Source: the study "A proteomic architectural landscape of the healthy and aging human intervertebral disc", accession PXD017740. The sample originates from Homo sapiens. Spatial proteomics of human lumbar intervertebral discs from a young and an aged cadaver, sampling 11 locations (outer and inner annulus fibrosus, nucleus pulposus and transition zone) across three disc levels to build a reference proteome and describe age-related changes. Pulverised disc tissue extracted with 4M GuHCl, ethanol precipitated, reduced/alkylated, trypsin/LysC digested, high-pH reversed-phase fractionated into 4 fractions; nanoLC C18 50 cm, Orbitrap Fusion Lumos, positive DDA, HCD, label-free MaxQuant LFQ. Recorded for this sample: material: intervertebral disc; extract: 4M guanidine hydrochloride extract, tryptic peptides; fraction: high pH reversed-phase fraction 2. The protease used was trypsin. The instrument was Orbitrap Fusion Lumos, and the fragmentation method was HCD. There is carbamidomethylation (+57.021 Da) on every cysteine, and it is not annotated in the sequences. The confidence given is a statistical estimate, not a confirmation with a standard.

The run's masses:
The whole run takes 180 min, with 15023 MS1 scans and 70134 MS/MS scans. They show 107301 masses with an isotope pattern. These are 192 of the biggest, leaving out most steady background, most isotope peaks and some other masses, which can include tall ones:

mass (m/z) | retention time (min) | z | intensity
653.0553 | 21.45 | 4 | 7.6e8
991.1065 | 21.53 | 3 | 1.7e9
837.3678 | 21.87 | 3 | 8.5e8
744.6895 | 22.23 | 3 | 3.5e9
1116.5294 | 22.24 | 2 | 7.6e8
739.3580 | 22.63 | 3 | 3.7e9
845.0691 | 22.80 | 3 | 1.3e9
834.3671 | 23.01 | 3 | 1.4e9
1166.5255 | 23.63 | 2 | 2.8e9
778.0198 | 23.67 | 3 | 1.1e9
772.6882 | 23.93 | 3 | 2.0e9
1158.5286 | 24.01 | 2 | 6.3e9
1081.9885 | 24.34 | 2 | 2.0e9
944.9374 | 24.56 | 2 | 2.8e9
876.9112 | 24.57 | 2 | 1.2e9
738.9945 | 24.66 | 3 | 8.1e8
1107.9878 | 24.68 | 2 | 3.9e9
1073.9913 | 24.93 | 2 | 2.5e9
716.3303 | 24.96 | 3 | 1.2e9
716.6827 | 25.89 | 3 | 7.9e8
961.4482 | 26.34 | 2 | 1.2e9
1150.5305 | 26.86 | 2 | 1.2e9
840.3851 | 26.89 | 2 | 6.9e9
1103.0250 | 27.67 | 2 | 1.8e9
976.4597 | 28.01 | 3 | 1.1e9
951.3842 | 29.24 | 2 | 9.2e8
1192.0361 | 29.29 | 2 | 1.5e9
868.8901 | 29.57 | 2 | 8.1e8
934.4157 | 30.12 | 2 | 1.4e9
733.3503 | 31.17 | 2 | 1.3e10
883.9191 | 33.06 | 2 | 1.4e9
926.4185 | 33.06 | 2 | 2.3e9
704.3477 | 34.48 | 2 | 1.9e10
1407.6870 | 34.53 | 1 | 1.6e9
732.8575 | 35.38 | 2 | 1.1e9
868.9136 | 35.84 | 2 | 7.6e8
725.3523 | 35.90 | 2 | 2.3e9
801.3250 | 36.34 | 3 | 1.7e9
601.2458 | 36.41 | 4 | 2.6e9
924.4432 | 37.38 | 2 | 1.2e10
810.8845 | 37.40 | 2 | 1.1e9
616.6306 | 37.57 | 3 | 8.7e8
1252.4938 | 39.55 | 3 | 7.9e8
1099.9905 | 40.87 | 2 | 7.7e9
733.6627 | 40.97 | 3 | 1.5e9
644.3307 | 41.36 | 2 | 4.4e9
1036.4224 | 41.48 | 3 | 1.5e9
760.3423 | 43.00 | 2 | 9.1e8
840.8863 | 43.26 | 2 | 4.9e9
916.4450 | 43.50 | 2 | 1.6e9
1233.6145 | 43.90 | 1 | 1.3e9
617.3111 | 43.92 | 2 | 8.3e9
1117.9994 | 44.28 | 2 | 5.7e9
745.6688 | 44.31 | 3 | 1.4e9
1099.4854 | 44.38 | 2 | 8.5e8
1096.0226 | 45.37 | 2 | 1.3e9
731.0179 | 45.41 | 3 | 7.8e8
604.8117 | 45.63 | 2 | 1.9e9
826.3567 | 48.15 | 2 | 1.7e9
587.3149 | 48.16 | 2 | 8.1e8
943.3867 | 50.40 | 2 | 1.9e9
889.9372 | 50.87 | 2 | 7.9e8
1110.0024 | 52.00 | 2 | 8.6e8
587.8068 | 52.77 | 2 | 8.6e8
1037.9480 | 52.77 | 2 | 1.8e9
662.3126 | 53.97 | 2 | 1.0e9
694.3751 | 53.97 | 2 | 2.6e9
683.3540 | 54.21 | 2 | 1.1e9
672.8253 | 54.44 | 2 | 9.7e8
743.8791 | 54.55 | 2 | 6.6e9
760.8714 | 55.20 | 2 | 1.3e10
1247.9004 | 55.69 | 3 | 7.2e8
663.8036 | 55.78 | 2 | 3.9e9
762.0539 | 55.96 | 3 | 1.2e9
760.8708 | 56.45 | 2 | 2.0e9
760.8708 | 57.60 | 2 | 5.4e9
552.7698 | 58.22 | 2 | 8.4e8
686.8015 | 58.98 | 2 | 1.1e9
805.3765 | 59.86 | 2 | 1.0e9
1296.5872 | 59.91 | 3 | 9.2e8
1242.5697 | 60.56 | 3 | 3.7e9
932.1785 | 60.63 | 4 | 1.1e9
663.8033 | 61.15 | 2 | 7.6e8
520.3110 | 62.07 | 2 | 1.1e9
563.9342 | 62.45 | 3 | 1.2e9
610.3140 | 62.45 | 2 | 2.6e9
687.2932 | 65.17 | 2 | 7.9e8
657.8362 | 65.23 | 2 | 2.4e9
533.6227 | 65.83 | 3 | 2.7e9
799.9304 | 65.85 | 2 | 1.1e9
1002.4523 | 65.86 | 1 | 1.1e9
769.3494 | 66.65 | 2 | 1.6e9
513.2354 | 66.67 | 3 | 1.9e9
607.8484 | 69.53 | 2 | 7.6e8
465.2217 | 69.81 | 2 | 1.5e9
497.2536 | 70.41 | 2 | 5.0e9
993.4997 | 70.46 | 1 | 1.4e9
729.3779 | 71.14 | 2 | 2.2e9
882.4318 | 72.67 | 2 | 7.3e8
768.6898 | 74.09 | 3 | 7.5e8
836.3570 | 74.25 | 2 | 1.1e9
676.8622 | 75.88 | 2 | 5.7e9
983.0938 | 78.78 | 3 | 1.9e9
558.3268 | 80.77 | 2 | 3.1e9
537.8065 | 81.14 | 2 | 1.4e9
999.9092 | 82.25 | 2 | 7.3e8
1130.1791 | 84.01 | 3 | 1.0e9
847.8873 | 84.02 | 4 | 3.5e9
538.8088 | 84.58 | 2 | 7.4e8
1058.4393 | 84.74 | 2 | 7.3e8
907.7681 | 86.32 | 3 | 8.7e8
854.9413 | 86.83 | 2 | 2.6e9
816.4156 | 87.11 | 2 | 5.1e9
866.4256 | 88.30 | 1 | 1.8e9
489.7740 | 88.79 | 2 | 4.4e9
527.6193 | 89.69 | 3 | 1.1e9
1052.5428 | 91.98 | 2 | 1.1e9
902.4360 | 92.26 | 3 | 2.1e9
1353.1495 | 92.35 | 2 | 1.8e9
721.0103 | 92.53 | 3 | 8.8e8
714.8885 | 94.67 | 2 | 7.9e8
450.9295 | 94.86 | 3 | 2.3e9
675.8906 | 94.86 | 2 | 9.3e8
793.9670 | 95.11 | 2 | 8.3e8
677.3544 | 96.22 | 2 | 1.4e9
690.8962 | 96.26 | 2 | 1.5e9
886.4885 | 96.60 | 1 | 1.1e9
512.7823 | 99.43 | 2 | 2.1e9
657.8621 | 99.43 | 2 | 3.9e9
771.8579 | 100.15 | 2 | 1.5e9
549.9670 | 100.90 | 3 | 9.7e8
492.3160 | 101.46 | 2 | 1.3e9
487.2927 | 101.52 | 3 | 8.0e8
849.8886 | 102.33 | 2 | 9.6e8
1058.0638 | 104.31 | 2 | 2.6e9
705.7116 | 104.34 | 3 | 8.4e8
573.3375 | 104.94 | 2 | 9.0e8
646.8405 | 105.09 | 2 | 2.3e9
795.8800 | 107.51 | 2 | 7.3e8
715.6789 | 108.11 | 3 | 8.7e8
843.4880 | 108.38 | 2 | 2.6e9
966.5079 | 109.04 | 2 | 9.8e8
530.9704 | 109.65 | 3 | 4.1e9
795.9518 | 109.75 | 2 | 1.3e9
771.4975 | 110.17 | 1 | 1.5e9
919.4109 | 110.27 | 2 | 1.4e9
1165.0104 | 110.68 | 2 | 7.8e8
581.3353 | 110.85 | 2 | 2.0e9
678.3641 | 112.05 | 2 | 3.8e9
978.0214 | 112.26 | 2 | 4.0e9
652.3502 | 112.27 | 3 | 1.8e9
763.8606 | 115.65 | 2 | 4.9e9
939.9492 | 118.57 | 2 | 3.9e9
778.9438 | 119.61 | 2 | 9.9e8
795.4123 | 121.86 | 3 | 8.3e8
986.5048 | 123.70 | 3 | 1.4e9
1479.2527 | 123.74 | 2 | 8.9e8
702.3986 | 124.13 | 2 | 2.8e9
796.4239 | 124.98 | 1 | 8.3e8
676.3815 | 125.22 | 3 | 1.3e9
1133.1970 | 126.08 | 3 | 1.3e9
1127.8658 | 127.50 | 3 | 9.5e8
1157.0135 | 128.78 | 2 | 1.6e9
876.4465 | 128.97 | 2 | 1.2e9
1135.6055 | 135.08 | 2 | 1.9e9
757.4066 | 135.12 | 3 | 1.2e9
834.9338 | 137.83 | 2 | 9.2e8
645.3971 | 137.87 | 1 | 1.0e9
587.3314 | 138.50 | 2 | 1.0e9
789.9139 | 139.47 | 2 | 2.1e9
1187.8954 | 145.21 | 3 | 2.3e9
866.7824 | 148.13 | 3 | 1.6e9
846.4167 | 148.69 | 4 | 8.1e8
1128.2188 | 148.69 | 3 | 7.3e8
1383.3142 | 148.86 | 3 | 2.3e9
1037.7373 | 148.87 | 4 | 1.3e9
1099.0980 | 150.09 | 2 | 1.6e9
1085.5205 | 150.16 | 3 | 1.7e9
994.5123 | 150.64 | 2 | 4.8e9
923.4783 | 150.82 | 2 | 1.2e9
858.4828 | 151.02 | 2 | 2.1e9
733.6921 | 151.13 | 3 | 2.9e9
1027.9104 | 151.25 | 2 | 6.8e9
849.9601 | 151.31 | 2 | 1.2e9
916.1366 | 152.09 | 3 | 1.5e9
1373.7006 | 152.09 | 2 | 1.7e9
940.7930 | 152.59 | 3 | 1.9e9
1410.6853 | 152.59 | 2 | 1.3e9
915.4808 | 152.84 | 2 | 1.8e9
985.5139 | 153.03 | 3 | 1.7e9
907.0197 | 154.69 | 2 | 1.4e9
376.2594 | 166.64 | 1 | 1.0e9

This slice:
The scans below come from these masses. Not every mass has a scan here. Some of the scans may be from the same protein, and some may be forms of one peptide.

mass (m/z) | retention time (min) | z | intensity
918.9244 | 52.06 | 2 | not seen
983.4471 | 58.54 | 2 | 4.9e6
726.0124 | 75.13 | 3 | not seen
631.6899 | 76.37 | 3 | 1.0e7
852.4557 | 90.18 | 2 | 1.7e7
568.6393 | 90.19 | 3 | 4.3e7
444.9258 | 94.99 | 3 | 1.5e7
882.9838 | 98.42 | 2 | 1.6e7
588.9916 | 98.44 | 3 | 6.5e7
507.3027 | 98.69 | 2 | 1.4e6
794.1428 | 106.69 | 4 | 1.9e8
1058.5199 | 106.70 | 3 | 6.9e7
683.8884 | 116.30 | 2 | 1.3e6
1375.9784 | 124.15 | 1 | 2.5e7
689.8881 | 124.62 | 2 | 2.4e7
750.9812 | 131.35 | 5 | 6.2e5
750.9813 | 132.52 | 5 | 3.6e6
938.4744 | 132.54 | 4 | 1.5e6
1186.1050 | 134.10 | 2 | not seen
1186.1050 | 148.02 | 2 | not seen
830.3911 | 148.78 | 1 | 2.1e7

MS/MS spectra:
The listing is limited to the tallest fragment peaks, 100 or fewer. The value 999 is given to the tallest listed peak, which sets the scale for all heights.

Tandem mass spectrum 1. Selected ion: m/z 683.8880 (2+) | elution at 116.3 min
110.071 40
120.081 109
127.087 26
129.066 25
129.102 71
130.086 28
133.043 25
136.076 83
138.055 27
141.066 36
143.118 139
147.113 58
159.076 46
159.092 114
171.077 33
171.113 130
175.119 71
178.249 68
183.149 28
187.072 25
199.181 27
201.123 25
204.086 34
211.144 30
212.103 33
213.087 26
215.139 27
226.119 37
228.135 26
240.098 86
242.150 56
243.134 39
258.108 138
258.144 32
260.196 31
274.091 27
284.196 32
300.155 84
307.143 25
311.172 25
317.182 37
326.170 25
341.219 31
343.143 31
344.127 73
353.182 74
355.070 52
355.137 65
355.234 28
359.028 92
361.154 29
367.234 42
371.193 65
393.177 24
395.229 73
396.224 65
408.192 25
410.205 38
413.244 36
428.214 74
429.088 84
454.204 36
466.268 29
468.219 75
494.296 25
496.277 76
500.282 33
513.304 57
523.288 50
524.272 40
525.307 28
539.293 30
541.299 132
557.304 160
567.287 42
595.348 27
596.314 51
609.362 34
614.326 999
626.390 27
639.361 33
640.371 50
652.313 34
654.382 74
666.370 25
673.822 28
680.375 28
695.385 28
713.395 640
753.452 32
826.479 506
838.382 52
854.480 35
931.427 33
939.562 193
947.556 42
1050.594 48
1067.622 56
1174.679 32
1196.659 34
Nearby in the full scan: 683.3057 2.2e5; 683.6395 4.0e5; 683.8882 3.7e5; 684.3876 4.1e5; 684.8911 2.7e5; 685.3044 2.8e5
Ion assignments: 110.071 = imm. H, 129.102 = y1-H2O, 130.086 = y1-NH3, 143.118 = a2, 147.113 = y1, 171.113 = b2, 215.139 = int LE-CO, 240.098 = int EQ-H2O, 242.150 = int QL, 243.134 = int LE, 258.108 = int EQ, 260.196 = y2, 300.155 = b3, 353.182 = int LEQ-H2O, 355.137 = int GGSH(+15.99), 355.234 = int QLL, 371.193 = int LEQ, 396.224 = y3-NH3, 410.205 = b4-H2O, 428.214 = b4, 500.282 = y4, 513.304 = a5, 523.288 = b5-H2O, 524.272 = b5-NH3, 525.307 = y10-H2O++, 539.293 = y5-H2O, 541.299 = b5, 557.304 = y5, 596.314 = y6-H2O, 614.326 = y6, 626.390 = a6, 654.382 = b6, 695.385 = y7-H2O, 713.395 = y7, 753.452 = b7, 826.479 = y8, 939.562 = y9, 1050.594 = y10-NH3, 1067.622 = y10, 1196.659 = y11
Assignment: GLEQLLVGGSH(+15.99)LK
Certainty: 0.75
Competing matches: other, 0.25
Source protein: Collagen alpha-1(VI) chain (COL6A1, P12109), if the peptide is right

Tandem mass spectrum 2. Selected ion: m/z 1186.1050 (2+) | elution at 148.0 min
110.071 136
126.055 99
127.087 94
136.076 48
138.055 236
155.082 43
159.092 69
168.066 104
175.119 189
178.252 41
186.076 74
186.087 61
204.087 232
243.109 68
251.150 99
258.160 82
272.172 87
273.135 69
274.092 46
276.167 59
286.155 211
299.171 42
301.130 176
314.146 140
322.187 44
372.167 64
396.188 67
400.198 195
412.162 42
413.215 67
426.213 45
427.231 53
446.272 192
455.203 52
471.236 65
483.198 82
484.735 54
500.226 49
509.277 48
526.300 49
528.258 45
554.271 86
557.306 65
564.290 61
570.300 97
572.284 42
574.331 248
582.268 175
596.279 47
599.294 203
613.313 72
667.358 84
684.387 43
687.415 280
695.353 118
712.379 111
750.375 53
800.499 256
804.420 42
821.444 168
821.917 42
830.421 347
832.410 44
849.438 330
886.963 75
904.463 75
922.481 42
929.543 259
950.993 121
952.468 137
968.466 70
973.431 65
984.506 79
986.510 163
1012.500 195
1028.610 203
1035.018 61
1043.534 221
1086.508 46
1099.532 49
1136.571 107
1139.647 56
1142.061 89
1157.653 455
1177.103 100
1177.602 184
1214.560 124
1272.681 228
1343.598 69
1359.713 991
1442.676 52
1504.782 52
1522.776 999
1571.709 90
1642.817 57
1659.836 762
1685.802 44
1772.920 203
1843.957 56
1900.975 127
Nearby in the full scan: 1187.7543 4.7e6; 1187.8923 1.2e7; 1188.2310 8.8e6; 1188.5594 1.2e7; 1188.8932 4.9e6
Ion assignments: 110.071 = imm. H, 136.076 = imm. Y, 159.092 = imm. W, 175.119 = y1, 186.087 = int NA, 243.109 = int NAG, 251.150 = int LH, 258.160 = a2, 273.135 = int WN-CO, 276.167 = y2, 286.155 = b2, 299.171 = int IQG, 301.130 = int WN, 314.146 = int NAGA, 322.187 = int ALH, 372.167 = int WNA, 400.198 = b3, 446.272 = y4, 471.236 = b4, 528.258 = b5, 557.306 = y5-NH3, 574.331 = y5, 582.268 = b6-NH3, 599.294 = b6, 684.387 = a7, 687.415 = y6, 695.353 = b7-NH3, 712.379 = b7, 800.499 = y7, 821.444 = a8, 830.421 = y14++, 832.410 = b8-NH3, 849.438 = b8, 886.963 = y15++, 922.481 = y16++, 929.543 = y8, 950.993 = y17++, 984.506 = a9, 986.510 = y18++, 1012.500 = b9, 1028.610 = y9, 1035.018 = y19-NH3++, 1043.534 = y19++, 1099.532 = b10, 1136.571 = y20++, 1139.647 = y10-H2O, 1157.653 = y10, 1177.103 = precursor-H2O++, 1177.602 = precursor-NH3++, 1214.560 = b11, 1272.681 = y11, 1343.598 = b12, 1359.713 = y12, 1442.676 = b13, 1522.776 = y13, 1571.709 = b14, 1642.817 = y14-NH3, 1659.836 = y14, 1772.920 = y15, 1843.957 = y16, 1900.975 = y17
Assignment: VWNAGALHYSDEVEIIQGLTR
Certainty: 0.99
Competing matches: none
Source protein: Collagen alpha-1(VI) chain (COL6A1, P12109)

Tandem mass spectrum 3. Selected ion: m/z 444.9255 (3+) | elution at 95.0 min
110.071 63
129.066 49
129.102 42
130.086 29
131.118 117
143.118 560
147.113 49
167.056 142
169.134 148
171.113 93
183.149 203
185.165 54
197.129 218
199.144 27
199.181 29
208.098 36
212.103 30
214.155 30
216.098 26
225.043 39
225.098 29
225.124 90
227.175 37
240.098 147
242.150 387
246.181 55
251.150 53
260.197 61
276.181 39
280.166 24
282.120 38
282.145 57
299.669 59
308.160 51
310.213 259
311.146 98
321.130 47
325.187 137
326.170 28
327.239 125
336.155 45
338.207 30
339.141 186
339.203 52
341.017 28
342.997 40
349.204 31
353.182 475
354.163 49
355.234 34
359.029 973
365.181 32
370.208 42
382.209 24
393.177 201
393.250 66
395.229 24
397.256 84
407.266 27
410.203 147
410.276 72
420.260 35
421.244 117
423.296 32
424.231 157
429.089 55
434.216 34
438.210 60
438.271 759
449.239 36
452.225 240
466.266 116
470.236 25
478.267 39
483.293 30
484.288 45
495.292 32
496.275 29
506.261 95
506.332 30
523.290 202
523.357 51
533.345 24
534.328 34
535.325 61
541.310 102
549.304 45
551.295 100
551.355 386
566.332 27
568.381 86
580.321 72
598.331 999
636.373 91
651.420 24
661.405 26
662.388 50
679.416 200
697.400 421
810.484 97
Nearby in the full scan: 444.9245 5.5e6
Ion assignments: 110.071 = imm. H, 129.102 = y1-H2O, 130.086 = y1-NH3, 143.118 = a2, 147.113 = y1, 171.113 = b2, 260.197 = y2, 282.120 = int GSH, 282.145 = b3, 299.669 = y6++, 339.141 = int GGSH, 349.204 = y7++, 353.182 = int LE(-18.01)Q, 355.234 = int QLL, 382.209 = a4, 393.177 = b4-NH3, 397.256 = y3, 410.203 = b4, 466.266 = int LE(-18.01)QL, 484.288 = y4, 495.292 = a5, 506.261 = b5-NH3, 523.290 = b5, 541.310 = y5, 580.321 = y6-H2O, 598.331 = y6, 636.373 = b6, 697.400 = y7, 810.484 = y8
Assignment: GLE(-18.01)QLLVGGSHLK
Certainty: 0.90
Competing matches: none
Source protein: Collagen alpha-1(VI) chain (COL6A1, P12109)

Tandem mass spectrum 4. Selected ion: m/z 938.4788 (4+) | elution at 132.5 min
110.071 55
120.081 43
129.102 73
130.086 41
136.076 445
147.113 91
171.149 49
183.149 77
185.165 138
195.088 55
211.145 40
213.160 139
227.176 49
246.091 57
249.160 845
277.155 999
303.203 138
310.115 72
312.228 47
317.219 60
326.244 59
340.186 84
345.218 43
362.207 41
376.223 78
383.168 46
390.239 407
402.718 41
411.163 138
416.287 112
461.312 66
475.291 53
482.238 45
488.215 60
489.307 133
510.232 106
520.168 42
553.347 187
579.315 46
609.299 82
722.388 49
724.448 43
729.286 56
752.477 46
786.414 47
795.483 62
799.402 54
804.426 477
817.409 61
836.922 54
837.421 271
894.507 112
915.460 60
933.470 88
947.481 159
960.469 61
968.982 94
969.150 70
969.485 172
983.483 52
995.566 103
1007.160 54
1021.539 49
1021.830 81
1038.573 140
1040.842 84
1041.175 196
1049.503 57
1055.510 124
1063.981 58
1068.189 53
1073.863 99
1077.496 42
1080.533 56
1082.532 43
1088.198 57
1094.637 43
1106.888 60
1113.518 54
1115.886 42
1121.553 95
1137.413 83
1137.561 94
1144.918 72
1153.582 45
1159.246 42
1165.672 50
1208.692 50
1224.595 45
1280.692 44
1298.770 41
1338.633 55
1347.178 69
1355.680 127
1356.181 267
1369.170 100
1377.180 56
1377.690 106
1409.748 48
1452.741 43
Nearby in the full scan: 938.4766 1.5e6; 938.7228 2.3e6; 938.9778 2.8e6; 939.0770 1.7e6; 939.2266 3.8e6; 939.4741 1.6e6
Ion assignments: no assignments
Assignment: no reliable match

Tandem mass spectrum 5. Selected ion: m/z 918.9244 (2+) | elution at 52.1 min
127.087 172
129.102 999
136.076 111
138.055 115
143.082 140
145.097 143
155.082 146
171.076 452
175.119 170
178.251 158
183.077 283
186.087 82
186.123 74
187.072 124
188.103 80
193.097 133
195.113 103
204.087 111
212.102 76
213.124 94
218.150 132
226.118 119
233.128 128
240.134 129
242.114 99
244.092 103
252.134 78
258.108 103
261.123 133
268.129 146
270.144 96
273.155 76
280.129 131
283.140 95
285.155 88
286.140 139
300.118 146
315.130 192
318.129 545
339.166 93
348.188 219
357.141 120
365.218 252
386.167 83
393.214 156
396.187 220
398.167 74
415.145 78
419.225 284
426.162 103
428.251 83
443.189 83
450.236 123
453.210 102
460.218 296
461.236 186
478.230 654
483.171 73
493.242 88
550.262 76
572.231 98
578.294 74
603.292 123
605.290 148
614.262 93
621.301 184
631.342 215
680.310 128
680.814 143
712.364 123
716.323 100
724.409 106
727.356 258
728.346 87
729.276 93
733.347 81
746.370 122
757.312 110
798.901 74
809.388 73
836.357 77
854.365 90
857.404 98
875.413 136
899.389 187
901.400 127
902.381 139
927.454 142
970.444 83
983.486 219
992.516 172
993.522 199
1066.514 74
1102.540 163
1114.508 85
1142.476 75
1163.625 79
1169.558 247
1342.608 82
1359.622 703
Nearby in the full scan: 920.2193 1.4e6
Ion assignments: 129.102 = y1-H2O, 136.076 = imm. Y, 193.097 = a2, 218.150 = y2, 285.155 = int AVN, 286.140 = int DAV, 315.130 = int NEA, 450.236 = a4, 460.218 = b4-H2O, 461.236 = y4, 478.230 = b4, 614.262 = int PCGGLE, 631.342 = y6, 680.310 = y13++, 680.814 = y13++ M+1, 746.370 = y7, 857.404 = y8-H2O, 875.413 = y8, 1102.540 = y11, 1342.608 = y13-NH3, 1359.622 = y13
Assignment: GYKEPCGGLEDAVNEAK
Certainty: 0.90
Competing matches: none
Source protein: Collagen alpha-1(VI) chain (COL6A1, P12109)

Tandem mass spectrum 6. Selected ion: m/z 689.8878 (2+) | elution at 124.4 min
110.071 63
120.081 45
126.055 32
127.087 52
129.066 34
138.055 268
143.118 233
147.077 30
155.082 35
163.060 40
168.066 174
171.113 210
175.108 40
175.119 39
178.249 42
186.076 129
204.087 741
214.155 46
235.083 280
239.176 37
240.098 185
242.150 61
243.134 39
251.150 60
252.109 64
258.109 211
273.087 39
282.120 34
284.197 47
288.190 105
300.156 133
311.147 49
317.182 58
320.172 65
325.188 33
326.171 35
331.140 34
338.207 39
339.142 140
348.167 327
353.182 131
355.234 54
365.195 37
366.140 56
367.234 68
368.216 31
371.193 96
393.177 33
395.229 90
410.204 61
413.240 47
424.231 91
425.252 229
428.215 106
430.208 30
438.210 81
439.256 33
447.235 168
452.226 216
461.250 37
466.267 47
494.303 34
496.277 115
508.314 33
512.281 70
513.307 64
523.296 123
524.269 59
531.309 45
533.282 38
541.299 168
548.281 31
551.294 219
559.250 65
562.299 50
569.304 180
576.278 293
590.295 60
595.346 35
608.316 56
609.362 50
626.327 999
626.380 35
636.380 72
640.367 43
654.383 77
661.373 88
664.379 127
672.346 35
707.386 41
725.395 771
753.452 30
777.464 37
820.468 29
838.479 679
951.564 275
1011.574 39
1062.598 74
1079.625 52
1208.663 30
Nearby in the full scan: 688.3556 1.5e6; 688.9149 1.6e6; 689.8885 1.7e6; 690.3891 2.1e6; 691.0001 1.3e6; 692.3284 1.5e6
Ion assignments: no assignments
Assignment: no peptide assigned

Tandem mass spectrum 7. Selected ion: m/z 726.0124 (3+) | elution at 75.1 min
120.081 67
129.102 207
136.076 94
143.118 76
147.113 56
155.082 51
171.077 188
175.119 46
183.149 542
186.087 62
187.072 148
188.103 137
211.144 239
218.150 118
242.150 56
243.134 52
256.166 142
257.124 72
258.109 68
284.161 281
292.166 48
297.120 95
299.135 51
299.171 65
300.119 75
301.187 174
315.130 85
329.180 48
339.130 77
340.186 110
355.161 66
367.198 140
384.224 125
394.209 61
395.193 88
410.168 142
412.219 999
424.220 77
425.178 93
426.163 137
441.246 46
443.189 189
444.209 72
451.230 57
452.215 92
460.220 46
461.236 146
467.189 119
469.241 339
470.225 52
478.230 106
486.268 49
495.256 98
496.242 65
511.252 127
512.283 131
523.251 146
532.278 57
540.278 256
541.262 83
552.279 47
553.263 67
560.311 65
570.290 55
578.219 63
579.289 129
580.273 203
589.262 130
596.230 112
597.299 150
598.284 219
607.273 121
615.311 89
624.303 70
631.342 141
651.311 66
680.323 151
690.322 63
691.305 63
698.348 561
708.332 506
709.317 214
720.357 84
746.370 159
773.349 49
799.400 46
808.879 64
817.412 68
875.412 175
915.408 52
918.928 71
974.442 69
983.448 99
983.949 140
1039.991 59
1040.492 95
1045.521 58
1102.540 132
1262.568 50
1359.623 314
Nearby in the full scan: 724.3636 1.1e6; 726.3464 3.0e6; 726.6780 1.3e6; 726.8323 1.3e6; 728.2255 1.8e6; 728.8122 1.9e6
Compared with scan 5, the neutral mass is about 339.18 Da heavier. Recurring here: that scan's y2, y4, y6, y7, y8, y11 and y13. Moved by the same mass: scan 5's b4 to 817.412 (b7 here).
Ion assignments: 129.102 = y1-H2O, 136.076 = imm. Y, 147.113 = y1, 183.149 = a2, 211.144 = b2, 218.150 = y2, 297.120 = int NEA-H2O, 315.130 = int NEA, 329.180 = y3-H2O, 340.186 = b3, 444.209 = y4-NH3, 461.236 = y4, 478.230 = int EGYK, 560.311 = y5, 631.342 = y6, 651.311 = b12++, 746.370 = y7, 773.349 = b14++, 799.400 = b7-H2O, 817.412 = b7, 875.412 = y8, 918.928 = y17++, 974.442 = y18-H2O++, 983.448 = y18++, 983.949 = y18++ M+1, 1039.991 = y19++, 1040.492 = y19++ M+1, 1045.521 = y10, 1102.540 = y11, 1262.568 = y12, 1359.623 = y13
Assignment: PLEGYKEPCGGLEDAVNEAK
Certainty: 0.99
Competing matches: none
Source protein: Collagen alpha-1(VI) chain (COL6A1, P12109)

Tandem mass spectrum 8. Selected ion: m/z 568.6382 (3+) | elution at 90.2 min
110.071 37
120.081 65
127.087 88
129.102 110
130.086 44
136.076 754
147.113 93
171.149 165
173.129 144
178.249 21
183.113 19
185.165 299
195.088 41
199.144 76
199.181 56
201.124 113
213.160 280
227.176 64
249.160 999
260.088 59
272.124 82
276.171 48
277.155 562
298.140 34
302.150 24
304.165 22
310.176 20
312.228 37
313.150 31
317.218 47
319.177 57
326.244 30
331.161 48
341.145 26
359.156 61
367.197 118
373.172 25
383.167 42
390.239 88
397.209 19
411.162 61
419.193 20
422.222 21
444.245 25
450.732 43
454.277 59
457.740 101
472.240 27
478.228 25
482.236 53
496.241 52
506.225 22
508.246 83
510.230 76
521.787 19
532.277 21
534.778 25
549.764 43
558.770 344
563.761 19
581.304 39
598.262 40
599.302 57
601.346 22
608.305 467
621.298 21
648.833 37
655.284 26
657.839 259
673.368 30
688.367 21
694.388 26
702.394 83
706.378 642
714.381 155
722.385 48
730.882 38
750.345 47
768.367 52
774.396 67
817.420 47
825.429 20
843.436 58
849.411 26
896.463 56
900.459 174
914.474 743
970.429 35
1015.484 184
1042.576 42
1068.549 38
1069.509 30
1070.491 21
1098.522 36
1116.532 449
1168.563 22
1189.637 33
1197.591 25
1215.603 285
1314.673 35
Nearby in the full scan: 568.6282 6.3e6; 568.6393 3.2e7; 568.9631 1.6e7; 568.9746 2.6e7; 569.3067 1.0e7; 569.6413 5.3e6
Ion assignments: 110.071 = imm. H, 129.102 = y1-H2O, 130.086 = y1-NH3, 136.076 = imm. Y, 147.113 = y1, 171.149 = int VV-CO, 173.129 = int VT-CO, 183.113 = int VT-H2O, 185.165 = int IV-CO, 195.088 = int GH, 199.144 = int VV, 199.181 = int LI-CO, 201.124 = int VT, 213.160 = int IV, 227.176 = int LI, 249.160 = a2, 277.155 = b2, 310.176 = y2, 312.228 = int IVV, 326.244 = int LIV, 367.197 = y3, 373.172 = int VTDG, 390.239 = b3, 397.209 = int PLEG, 411.162 = int TDGH, 422.222 = y7++, 450.732 = y8++, 478.228 = y4-H2O, 496.241 = y4, 508.246 = y9++, 549.764 = y10-H2O++, 558.770 = y10++, 599.302 = y11-H2O++, 608.305 = y11++, 648.833 = y12-H2O++, 657.839 = y12++, 688.367 = y6-H2O, 706.378 = y6, 714.381 = y13++, 825.429 = y7-H2O, 843.436 = y7, 900.459 = y8, 1015.484 = y9, 1098.522 = y10-H2O, 1116.532 = y10, 1197.591 = y11-H2O, 1215.603 = y11, 1314.673 = y12
Assignment: YLIVVTDGHPLEGYK
Certainty: 0.99
Competing matches: none
Source protein: Collagen alpha-1(VI) chain (COL6A1, P12109)

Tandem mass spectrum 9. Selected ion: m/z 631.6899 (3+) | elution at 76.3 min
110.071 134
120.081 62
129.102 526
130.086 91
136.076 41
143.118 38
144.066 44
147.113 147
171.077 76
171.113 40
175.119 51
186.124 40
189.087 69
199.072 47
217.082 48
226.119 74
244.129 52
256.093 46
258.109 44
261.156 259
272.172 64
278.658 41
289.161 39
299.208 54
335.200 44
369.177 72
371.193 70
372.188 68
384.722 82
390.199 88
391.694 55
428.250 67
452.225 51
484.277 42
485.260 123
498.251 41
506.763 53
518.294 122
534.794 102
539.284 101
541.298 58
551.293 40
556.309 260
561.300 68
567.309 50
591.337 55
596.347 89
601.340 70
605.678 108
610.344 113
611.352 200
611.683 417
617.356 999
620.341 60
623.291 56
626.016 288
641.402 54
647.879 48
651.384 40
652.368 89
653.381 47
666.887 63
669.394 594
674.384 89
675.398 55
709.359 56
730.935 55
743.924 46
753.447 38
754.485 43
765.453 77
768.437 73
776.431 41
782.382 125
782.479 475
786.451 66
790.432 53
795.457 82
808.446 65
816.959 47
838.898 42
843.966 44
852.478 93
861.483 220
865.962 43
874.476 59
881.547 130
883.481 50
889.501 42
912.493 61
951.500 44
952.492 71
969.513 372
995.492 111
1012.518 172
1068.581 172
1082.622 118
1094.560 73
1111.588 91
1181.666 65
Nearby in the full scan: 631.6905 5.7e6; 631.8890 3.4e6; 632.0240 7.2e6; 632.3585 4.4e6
Ion assignments: 110.071 = imm. H, 129.102 = y1-H2O, 130.086 = y1-NH3, 143.118 = int GL-CO, 147.113 = y1, 171.113 = int GL, 186.124 = b2, 244.129 = y2-NH3, 258.109 = int EQ, 261.156 = y2, 278.658 = b5++, 299.208 = b3, 335.200 = b6++, 371.193 = int LEQ, 372.188 = y3-H2O, 390.199 = y3, 428.250 = b4, 484.277 = int LEQL, 498.251 = y9-NH3++, 506.763 = y9++, 539.284 = b5-NH3, 551.293 = int HLK(+43.01)E, 556.309 = b5, 561.300 = y4, 601.340 = b12-H2O++, 610.344 = b12++, 626.016 = precursor-NH3+++, 641.402 = a6, 651.384 = b6-H2O, 652.368 = b6-NH3, 666.887 = b13++, 669.394 = b6, 674.384 = y5, 743.924 = b14-NH3++, 754.485 = a7, 765.453 = b7-NH3, 782.479 = b7, 808.446 = b15-NH3++, 816.959 = b15++, 874.476 = y16-NH3++, 881.547 = b8, 995.492 = y9-NH3, 1012.518 = y9, 1082.622 = b11, 1094.560 = y10-NH3, 1111.588 = y10
Assignment: KGLEQLLVGGSHLK(+43.01)ENK
Certainty: 0.80
Competing matches: other, 0.20
Source protein: Collagen alpha-1(VI) chain (COL6A1, P12109), if the peptide is right

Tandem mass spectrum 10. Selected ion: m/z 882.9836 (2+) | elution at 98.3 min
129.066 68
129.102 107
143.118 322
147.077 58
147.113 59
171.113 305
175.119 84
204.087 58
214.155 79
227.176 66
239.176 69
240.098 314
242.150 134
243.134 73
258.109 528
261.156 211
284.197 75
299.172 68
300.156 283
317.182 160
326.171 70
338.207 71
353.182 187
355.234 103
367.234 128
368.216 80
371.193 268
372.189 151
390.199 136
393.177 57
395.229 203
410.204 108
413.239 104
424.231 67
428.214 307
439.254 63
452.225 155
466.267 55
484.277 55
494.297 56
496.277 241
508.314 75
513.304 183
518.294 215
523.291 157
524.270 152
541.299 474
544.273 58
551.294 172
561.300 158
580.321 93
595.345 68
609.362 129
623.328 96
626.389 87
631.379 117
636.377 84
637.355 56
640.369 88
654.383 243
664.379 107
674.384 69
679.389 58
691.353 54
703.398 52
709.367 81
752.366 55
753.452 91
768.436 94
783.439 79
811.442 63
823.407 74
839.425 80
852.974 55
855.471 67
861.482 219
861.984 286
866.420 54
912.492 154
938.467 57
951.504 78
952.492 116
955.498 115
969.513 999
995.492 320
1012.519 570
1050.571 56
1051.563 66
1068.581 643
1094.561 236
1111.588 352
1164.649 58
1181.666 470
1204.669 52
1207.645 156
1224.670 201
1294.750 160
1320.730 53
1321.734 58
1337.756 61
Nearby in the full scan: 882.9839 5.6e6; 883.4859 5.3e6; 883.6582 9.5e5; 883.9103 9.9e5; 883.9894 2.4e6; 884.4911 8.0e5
Ion assignments: 129.102 = y1-H2O, 143.118 = a2, 147.113 = y1, 171.113 = b2, 261.156 = y2, 300.156 = b3, 353.182 = int LEQ-H2O, 355.234 = int QLL, 371.193 = int LEQ, 372.189 = y3-H2O, 390.199 = y3, 410.204 = b4-H2O, 428.214 = b4, 484.277 = int LEQL, 513.304 = a5, 523.291 = b5-H2O, 524.270 = b5-NH3, 541.299 = b5, 544.273 = y4-NH3, 551.294 = int HLK(+43.01)E, 561.300 = y4, 626.389 = a6, 636.377 = b6-H2O, 637.355 = b6-NH3, 654.383 = b6, 674.384 = y5, 679.389 = b13-H2O++, 753.452 = b7, 811.442 = y6, 938.467 = y8-NH3, 955.498 = y8, 995.492 = y9-NH3, 1012.519 = y9, 1094.561 = y10-NH3, 1111.588 = y10, 1204.669 = b12, 1207.645 = y11-NH3, 1224.670 = y11, 1320.730 = y12-NH3, 1321.734 = y12-NH3 M+1, 1337.756 = y12
Assignment: GLEQLLVGGSHLK(+43.01)ENK
Certainty: 0.90
Competing matches: none
Source protein: Collagen alpha-1(VI) chain (COL6A1, P12109)

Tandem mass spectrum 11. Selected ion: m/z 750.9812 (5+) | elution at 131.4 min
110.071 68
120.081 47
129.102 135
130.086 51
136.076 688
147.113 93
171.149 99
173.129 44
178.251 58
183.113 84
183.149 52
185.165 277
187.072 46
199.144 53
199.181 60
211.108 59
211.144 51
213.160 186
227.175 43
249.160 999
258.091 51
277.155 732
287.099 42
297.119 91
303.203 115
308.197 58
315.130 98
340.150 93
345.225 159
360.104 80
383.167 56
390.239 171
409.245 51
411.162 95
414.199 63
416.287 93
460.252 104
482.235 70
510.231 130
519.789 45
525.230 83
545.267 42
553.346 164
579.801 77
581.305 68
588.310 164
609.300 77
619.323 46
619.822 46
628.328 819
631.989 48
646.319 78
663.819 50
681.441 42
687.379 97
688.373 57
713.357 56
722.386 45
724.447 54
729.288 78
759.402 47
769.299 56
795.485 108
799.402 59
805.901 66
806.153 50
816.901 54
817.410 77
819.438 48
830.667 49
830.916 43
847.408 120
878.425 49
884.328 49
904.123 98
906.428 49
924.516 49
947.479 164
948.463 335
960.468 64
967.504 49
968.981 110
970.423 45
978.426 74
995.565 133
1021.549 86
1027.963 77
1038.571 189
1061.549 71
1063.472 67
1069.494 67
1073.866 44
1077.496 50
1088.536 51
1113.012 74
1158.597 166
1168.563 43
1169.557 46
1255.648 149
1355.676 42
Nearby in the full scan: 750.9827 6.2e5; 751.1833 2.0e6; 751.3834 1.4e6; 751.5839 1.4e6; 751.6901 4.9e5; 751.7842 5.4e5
Ion assignments: no assignments
Assignment: unassigned

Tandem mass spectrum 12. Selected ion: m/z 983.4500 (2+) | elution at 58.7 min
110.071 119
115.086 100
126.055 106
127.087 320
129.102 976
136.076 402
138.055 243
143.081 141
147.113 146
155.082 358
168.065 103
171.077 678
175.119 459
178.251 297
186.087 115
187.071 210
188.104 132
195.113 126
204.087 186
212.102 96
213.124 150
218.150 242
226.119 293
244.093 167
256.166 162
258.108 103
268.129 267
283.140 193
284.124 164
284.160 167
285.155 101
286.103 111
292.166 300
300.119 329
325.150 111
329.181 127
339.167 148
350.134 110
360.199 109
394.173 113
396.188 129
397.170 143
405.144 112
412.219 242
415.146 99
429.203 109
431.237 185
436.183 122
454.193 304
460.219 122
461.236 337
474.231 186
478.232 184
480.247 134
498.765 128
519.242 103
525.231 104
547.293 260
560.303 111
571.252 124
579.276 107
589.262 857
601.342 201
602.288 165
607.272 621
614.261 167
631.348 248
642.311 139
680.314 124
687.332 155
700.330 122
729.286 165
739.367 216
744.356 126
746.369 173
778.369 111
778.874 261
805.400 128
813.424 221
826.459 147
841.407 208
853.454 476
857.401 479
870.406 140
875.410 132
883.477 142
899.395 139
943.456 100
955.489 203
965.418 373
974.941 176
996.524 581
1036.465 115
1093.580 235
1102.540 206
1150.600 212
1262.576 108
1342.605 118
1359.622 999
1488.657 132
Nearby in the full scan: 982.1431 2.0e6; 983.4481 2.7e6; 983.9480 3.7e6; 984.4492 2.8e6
Against scan 5, the neutral mass is about 129.05 Da heavier. The peaks in common include scan 5's y2, y4, y7, y8, y11, y13 and y13++. Shifted by that mass: that scan's b4 to 607.272 (b5 here).
Ion assignments: 129.102 = y1-H2O, 136.076 = imm. Y, 147.113 = y1, 187.071 = b2, 218.150 = y2, 285.155 = int AVN, 329.181 = y3-H2O, 350.134 = b3, 460.219 = b4-H2O, 461.236 = y4, 478.232 = b4, 560.303 = y5, 579.276 = a5, 589.262 = b5-H2O, 607.272 = b5, 614.261 = int PCGGLE, 680.314 = y13++, 746.369 = y7, 857.401 = y8-H2O, 875.410 = y8, 974.941 = precursor-NH3++, 1102.540 = y11, 1262.576 = y12, 1342.605 = y13-NH3, 1359.622 = y13, 1488.657 = y14
Assignment: EGYKEPCGGLEDAVNEAK
Certainty: 0.99
Competing matches: none
Source protein: Collagen alpha-1(VI) chain (COL6A1, P12109)

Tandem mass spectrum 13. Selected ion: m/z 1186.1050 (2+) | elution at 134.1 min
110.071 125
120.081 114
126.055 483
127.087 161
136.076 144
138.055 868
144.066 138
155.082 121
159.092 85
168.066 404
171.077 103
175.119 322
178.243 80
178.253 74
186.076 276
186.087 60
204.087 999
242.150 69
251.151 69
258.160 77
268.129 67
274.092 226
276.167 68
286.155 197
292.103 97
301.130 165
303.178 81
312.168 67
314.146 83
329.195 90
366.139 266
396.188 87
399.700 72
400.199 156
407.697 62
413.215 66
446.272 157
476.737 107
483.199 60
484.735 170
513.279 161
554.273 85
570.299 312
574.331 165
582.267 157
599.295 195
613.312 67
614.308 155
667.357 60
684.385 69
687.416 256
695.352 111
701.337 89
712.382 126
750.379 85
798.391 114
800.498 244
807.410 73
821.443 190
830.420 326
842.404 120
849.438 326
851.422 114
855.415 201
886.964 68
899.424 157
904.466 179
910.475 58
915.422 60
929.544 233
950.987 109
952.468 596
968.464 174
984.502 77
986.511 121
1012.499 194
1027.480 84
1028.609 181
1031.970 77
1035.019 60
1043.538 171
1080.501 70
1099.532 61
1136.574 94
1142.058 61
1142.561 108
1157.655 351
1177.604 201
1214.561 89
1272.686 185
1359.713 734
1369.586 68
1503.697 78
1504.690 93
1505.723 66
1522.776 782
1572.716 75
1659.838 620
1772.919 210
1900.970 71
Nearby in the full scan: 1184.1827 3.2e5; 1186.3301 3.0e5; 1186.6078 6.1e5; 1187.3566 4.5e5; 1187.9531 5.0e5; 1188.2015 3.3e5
The same precursor as scan 2, but 14 min earlier. Recurring here: scan 2's y14++, y15, y15++, y17, y17++, y18++, y19++ and y20++.
Ion assignments: 110.071 = imm. H, 136.076 = imm. Y, 159.092 = imm. W, 175.119 = y1, 186.087 = int NA, 242.150 = int IQ, 251.151 = int LH, 258.160 = a2, 276.167 = y2, 286.155 = b2, 301.130 = int WN, 314.146 = int NAGA, 400.199 = b3, 446.272 = y4, 574.331 = y5, 582.267 = b6-NH3, 599.295 = b6, 684.385 = a7, 687.416 = y6, 695.352 = b7-NH3, 712.382 = b7, 800.498 = y7, 821.443 = a8, 830.420 = y14++, 849.438 = b8, 886.964 = y15++, 929.544 = y8, 950.987 = y17++, 984.502 = a9, 986.511 = y18++, 1012.499 = b9, 1028.609 = y9, 1035.019 = y19-NH3++, 1043.538 = y19++, 1099.532 = b10, 1136.574 = y20++, 1157.655 = y10, 1177.604 = precursor-NH3++, 1214.561 = b11, 1272.686 = y11, 1359.713 = y12, 1522.776 = y13, 1659.838 = y14, 1772.919 = y15, 1900.970 = y17
Assignment: VWNAGALHYSDEVEIIQGLTR
Certainty: 0.99
Competing matches: none
Source protein: Collagen alpha-1(VI) chain (COL6A1, P12109)

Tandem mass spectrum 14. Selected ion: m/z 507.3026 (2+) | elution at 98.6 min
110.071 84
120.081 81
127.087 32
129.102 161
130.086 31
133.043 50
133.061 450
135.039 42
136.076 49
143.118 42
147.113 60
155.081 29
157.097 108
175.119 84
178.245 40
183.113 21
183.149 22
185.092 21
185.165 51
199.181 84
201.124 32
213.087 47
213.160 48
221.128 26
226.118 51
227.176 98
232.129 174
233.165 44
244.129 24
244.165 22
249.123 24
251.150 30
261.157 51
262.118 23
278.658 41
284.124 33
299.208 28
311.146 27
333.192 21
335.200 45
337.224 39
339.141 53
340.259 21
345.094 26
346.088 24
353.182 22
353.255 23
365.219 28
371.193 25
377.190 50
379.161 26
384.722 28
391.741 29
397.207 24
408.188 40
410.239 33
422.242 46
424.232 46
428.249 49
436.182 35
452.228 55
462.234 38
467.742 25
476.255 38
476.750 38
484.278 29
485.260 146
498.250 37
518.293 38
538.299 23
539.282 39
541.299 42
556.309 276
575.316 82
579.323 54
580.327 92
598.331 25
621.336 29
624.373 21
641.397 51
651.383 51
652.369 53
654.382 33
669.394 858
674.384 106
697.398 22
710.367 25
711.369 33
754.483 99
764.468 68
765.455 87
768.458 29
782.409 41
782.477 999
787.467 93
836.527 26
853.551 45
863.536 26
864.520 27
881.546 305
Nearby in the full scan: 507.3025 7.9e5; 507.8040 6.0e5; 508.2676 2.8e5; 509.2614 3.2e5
Ion assignments: 129.102 = int VG-CO, 133.061 = y2, 157.097 = int VG, 185.165 = int LV-CO, 199.181 = int LL-CO, 213.160 = int LV, 227.176 = int LL, 232.129 = y3, 278.658 = b5++, 299.208 = b3, 335.200 = b6++, 353.182 = int LEQ-H2O, 371.193 = int LEQ, 391.741 = b7++, 410.239 = b4-H2O, 428.249 = b4, 484.278 = int LEQL, 538.299 = b5-H2O, 539.282 = b5-NH3, 556.309 = b5, 641.397 = a6, 651.383 = b6-H2O, 652.369 = b6-NH3, 669.394 = b6, 754.483 = a7, 764.468 = b7-H2O, 765.455 = b7-NH3, 782.477 = b7, 853.551 = a8, 863.536 = b8-H2O, 864.520 = b8-NH3, 881.546 = b8
Assignment: KGLEQLLVGG
Certainty: 0.99
Competing matches: none
Source protein: Collagen alpha-1(VI) chain (COL6A1, P12109)

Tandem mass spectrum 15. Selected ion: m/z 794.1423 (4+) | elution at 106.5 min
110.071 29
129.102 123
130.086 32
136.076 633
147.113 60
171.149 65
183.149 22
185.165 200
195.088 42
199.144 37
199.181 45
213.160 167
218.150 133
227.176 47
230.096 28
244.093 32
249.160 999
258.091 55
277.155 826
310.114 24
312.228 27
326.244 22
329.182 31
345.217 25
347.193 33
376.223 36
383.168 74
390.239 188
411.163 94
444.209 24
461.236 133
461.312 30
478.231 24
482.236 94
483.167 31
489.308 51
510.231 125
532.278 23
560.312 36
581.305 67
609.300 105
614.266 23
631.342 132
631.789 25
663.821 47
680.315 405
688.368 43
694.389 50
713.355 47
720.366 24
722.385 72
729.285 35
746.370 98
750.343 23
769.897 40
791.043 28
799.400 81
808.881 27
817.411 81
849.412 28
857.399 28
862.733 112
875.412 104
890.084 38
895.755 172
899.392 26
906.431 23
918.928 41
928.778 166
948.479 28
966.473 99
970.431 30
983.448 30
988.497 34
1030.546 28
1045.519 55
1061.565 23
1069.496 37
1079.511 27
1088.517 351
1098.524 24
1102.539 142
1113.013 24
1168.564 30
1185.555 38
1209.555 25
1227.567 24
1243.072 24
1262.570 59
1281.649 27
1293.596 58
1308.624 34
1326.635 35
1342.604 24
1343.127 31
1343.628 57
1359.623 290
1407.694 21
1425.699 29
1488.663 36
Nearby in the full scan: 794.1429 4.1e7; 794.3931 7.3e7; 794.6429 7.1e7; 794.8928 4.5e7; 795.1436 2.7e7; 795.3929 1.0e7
Compared with scan 7, the neutral mass is about 997.52 Da heavier. The peaks in common include scan 7's y7, y8, y10, y11, y12, y13, y17++ and y18++.
Ion assignments: 110.071 = imm. H, 129.102 = y1-H2O, 130.086 = y1-NH3, 136.076 = imm. Y, 147.113 = y1, 171.149 = int VV-CO, 185.165 = int IV-CO, 195.088 = int GH, 199.144 = int VV, 199.181 = int LI-CO, 213.160 = int IV, 218.150 = y2, 227.176 = int LI, 230.096 = int PC-CO, 244.093 = int NE, 249.160 = a2, 258.091 = int PC, 277.155 = b2, 310.114 = int DGH, 312.228 = int IVV, 326.244 = int LIV, 329.182 = y3-H2O, 347.193 = y3, 390.239 = b3, 411.163 = int TDGH, 444.209 = y4-NH3, 461.236 = y4, 461.312 = a4, 478.231 = int EGYK, 489.308 = b4, 631.342 = y6, 631.789 = y12++, 680.315 = y13++, 688.368 = int PLEGYK, 746.370 = y7, 808.881 = y15++, 857.399 = y8-H2O, 862.733 = y24+++, 875.412 = y8, 895.755 = y25+++, 918.928 = y17++, 928.778 = y26+++, 966.473 = y27+++, 983.448 = y18++, 988.497 = y9, 1045.519 = y10, 1079.511 = y20-H2O++, 1088.517 = y20++, 1102.539 = y11, 1185.555 = y22++, 1243.072 = y23++, 1262.570 = y12, 1293.596 = y24++, 1342.604 = y13-NH3, 1343.127 = y25++, 1343.628 = y25++ M+1, 1359.623 = y13, 1488.663 = y14
Assignment: YLIVVTDGHPLEGYKEPCGGLEDAVNEAK
Certainty: 0.99
Competing matches: none
Source protein: Collagen alpha-1(VI) chain (COL6A1, P12109)

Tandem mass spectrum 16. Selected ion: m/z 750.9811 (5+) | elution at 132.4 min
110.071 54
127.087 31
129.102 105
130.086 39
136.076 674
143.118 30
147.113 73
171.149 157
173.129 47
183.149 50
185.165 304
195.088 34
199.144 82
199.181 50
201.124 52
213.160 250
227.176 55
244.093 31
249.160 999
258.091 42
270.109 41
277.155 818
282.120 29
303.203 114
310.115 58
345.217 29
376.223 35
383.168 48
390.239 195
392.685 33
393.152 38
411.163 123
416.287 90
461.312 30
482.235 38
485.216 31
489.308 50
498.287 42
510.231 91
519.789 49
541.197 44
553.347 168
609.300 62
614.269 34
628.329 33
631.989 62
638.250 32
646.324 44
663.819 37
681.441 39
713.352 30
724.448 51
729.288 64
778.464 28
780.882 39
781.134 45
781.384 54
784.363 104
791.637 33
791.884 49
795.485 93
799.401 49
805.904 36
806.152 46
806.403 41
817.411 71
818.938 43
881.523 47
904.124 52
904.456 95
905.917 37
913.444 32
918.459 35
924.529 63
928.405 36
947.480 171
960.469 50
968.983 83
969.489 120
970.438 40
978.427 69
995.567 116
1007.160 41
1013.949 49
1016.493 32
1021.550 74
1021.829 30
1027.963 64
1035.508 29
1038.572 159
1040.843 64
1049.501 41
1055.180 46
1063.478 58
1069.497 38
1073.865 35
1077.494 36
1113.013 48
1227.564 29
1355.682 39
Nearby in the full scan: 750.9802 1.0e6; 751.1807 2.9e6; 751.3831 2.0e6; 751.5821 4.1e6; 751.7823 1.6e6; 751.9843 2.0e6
Ion assignments: no assignments
Assignment: none found

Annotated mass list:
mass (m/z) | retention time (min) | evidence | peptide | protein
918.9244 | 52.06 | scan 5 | GYKEPCGGLEDAVNEAK | COL6A1
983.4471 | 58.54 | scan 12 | EGYKEPCGGLEDAVNEAK | COL6A1
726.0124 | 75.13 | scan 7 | PLEGYKEPCGGLEDAVNEAK | COL6A1
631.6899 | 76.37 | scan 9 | KGLEQLLVGGSHLK(+43.01)ENK (uncertain) | COL6A1, if the peptide is right
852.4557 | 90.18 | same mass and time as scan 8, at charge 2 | YLIVVTDGHPLEGYK | COL6A1
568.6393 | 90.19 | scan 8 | YLIVVTDGHPLEGYK | COL6A1
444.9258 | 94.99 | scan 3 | GLE(-18.01)QLLVGGSHLK | COL6A1
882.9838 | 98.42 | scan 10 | GLEQLLVGGSHLK(+43.01)ENK | COL6A1
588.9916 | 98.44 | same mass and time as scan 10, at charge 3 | GLEQLLVGGSHLK(+43.01)ENK | COL6A1
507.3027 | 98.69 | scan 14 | KGLEQLLVGG | COL6A1
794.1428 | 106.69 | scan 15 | YLIVVTDGHPLEGYKEPCGGLEDAVNEAK | COL6A1
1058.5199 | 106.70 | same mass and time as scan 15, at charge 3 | YLIVVTDGHPLEGYKEPCGGLEDAVNEAK | COL6A1
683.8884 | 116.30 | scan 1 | GLEQLLVGGSH(+15.99)LK (uncertain) | COL6A1, if the peptide is right
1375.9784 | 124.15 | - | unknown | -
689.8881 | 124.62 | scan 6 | unknown | -
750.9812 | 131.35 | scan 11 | unknown | -
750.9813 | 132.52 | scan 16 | unknown | -
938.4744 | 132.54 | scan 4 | unknown | -
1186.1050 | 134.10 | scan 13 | VWNAGALHYSDEVEIIQGLTR | COL6A1
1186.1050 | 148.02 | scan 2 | VWNAGALHYSDEVEIIQGLTR | COL6A1
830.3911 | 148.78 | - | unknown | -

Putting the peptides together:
- Scans 2, 3, 5, 7, 8, 10, 12, 13, 14 and 15: 9 peptides of Collagen alpha-1(VI) chain (COL6A1, P12109). These scans cover residues 85-105 and 135-180 of its 1028 residues. Scans 1 and 9 may belong here too.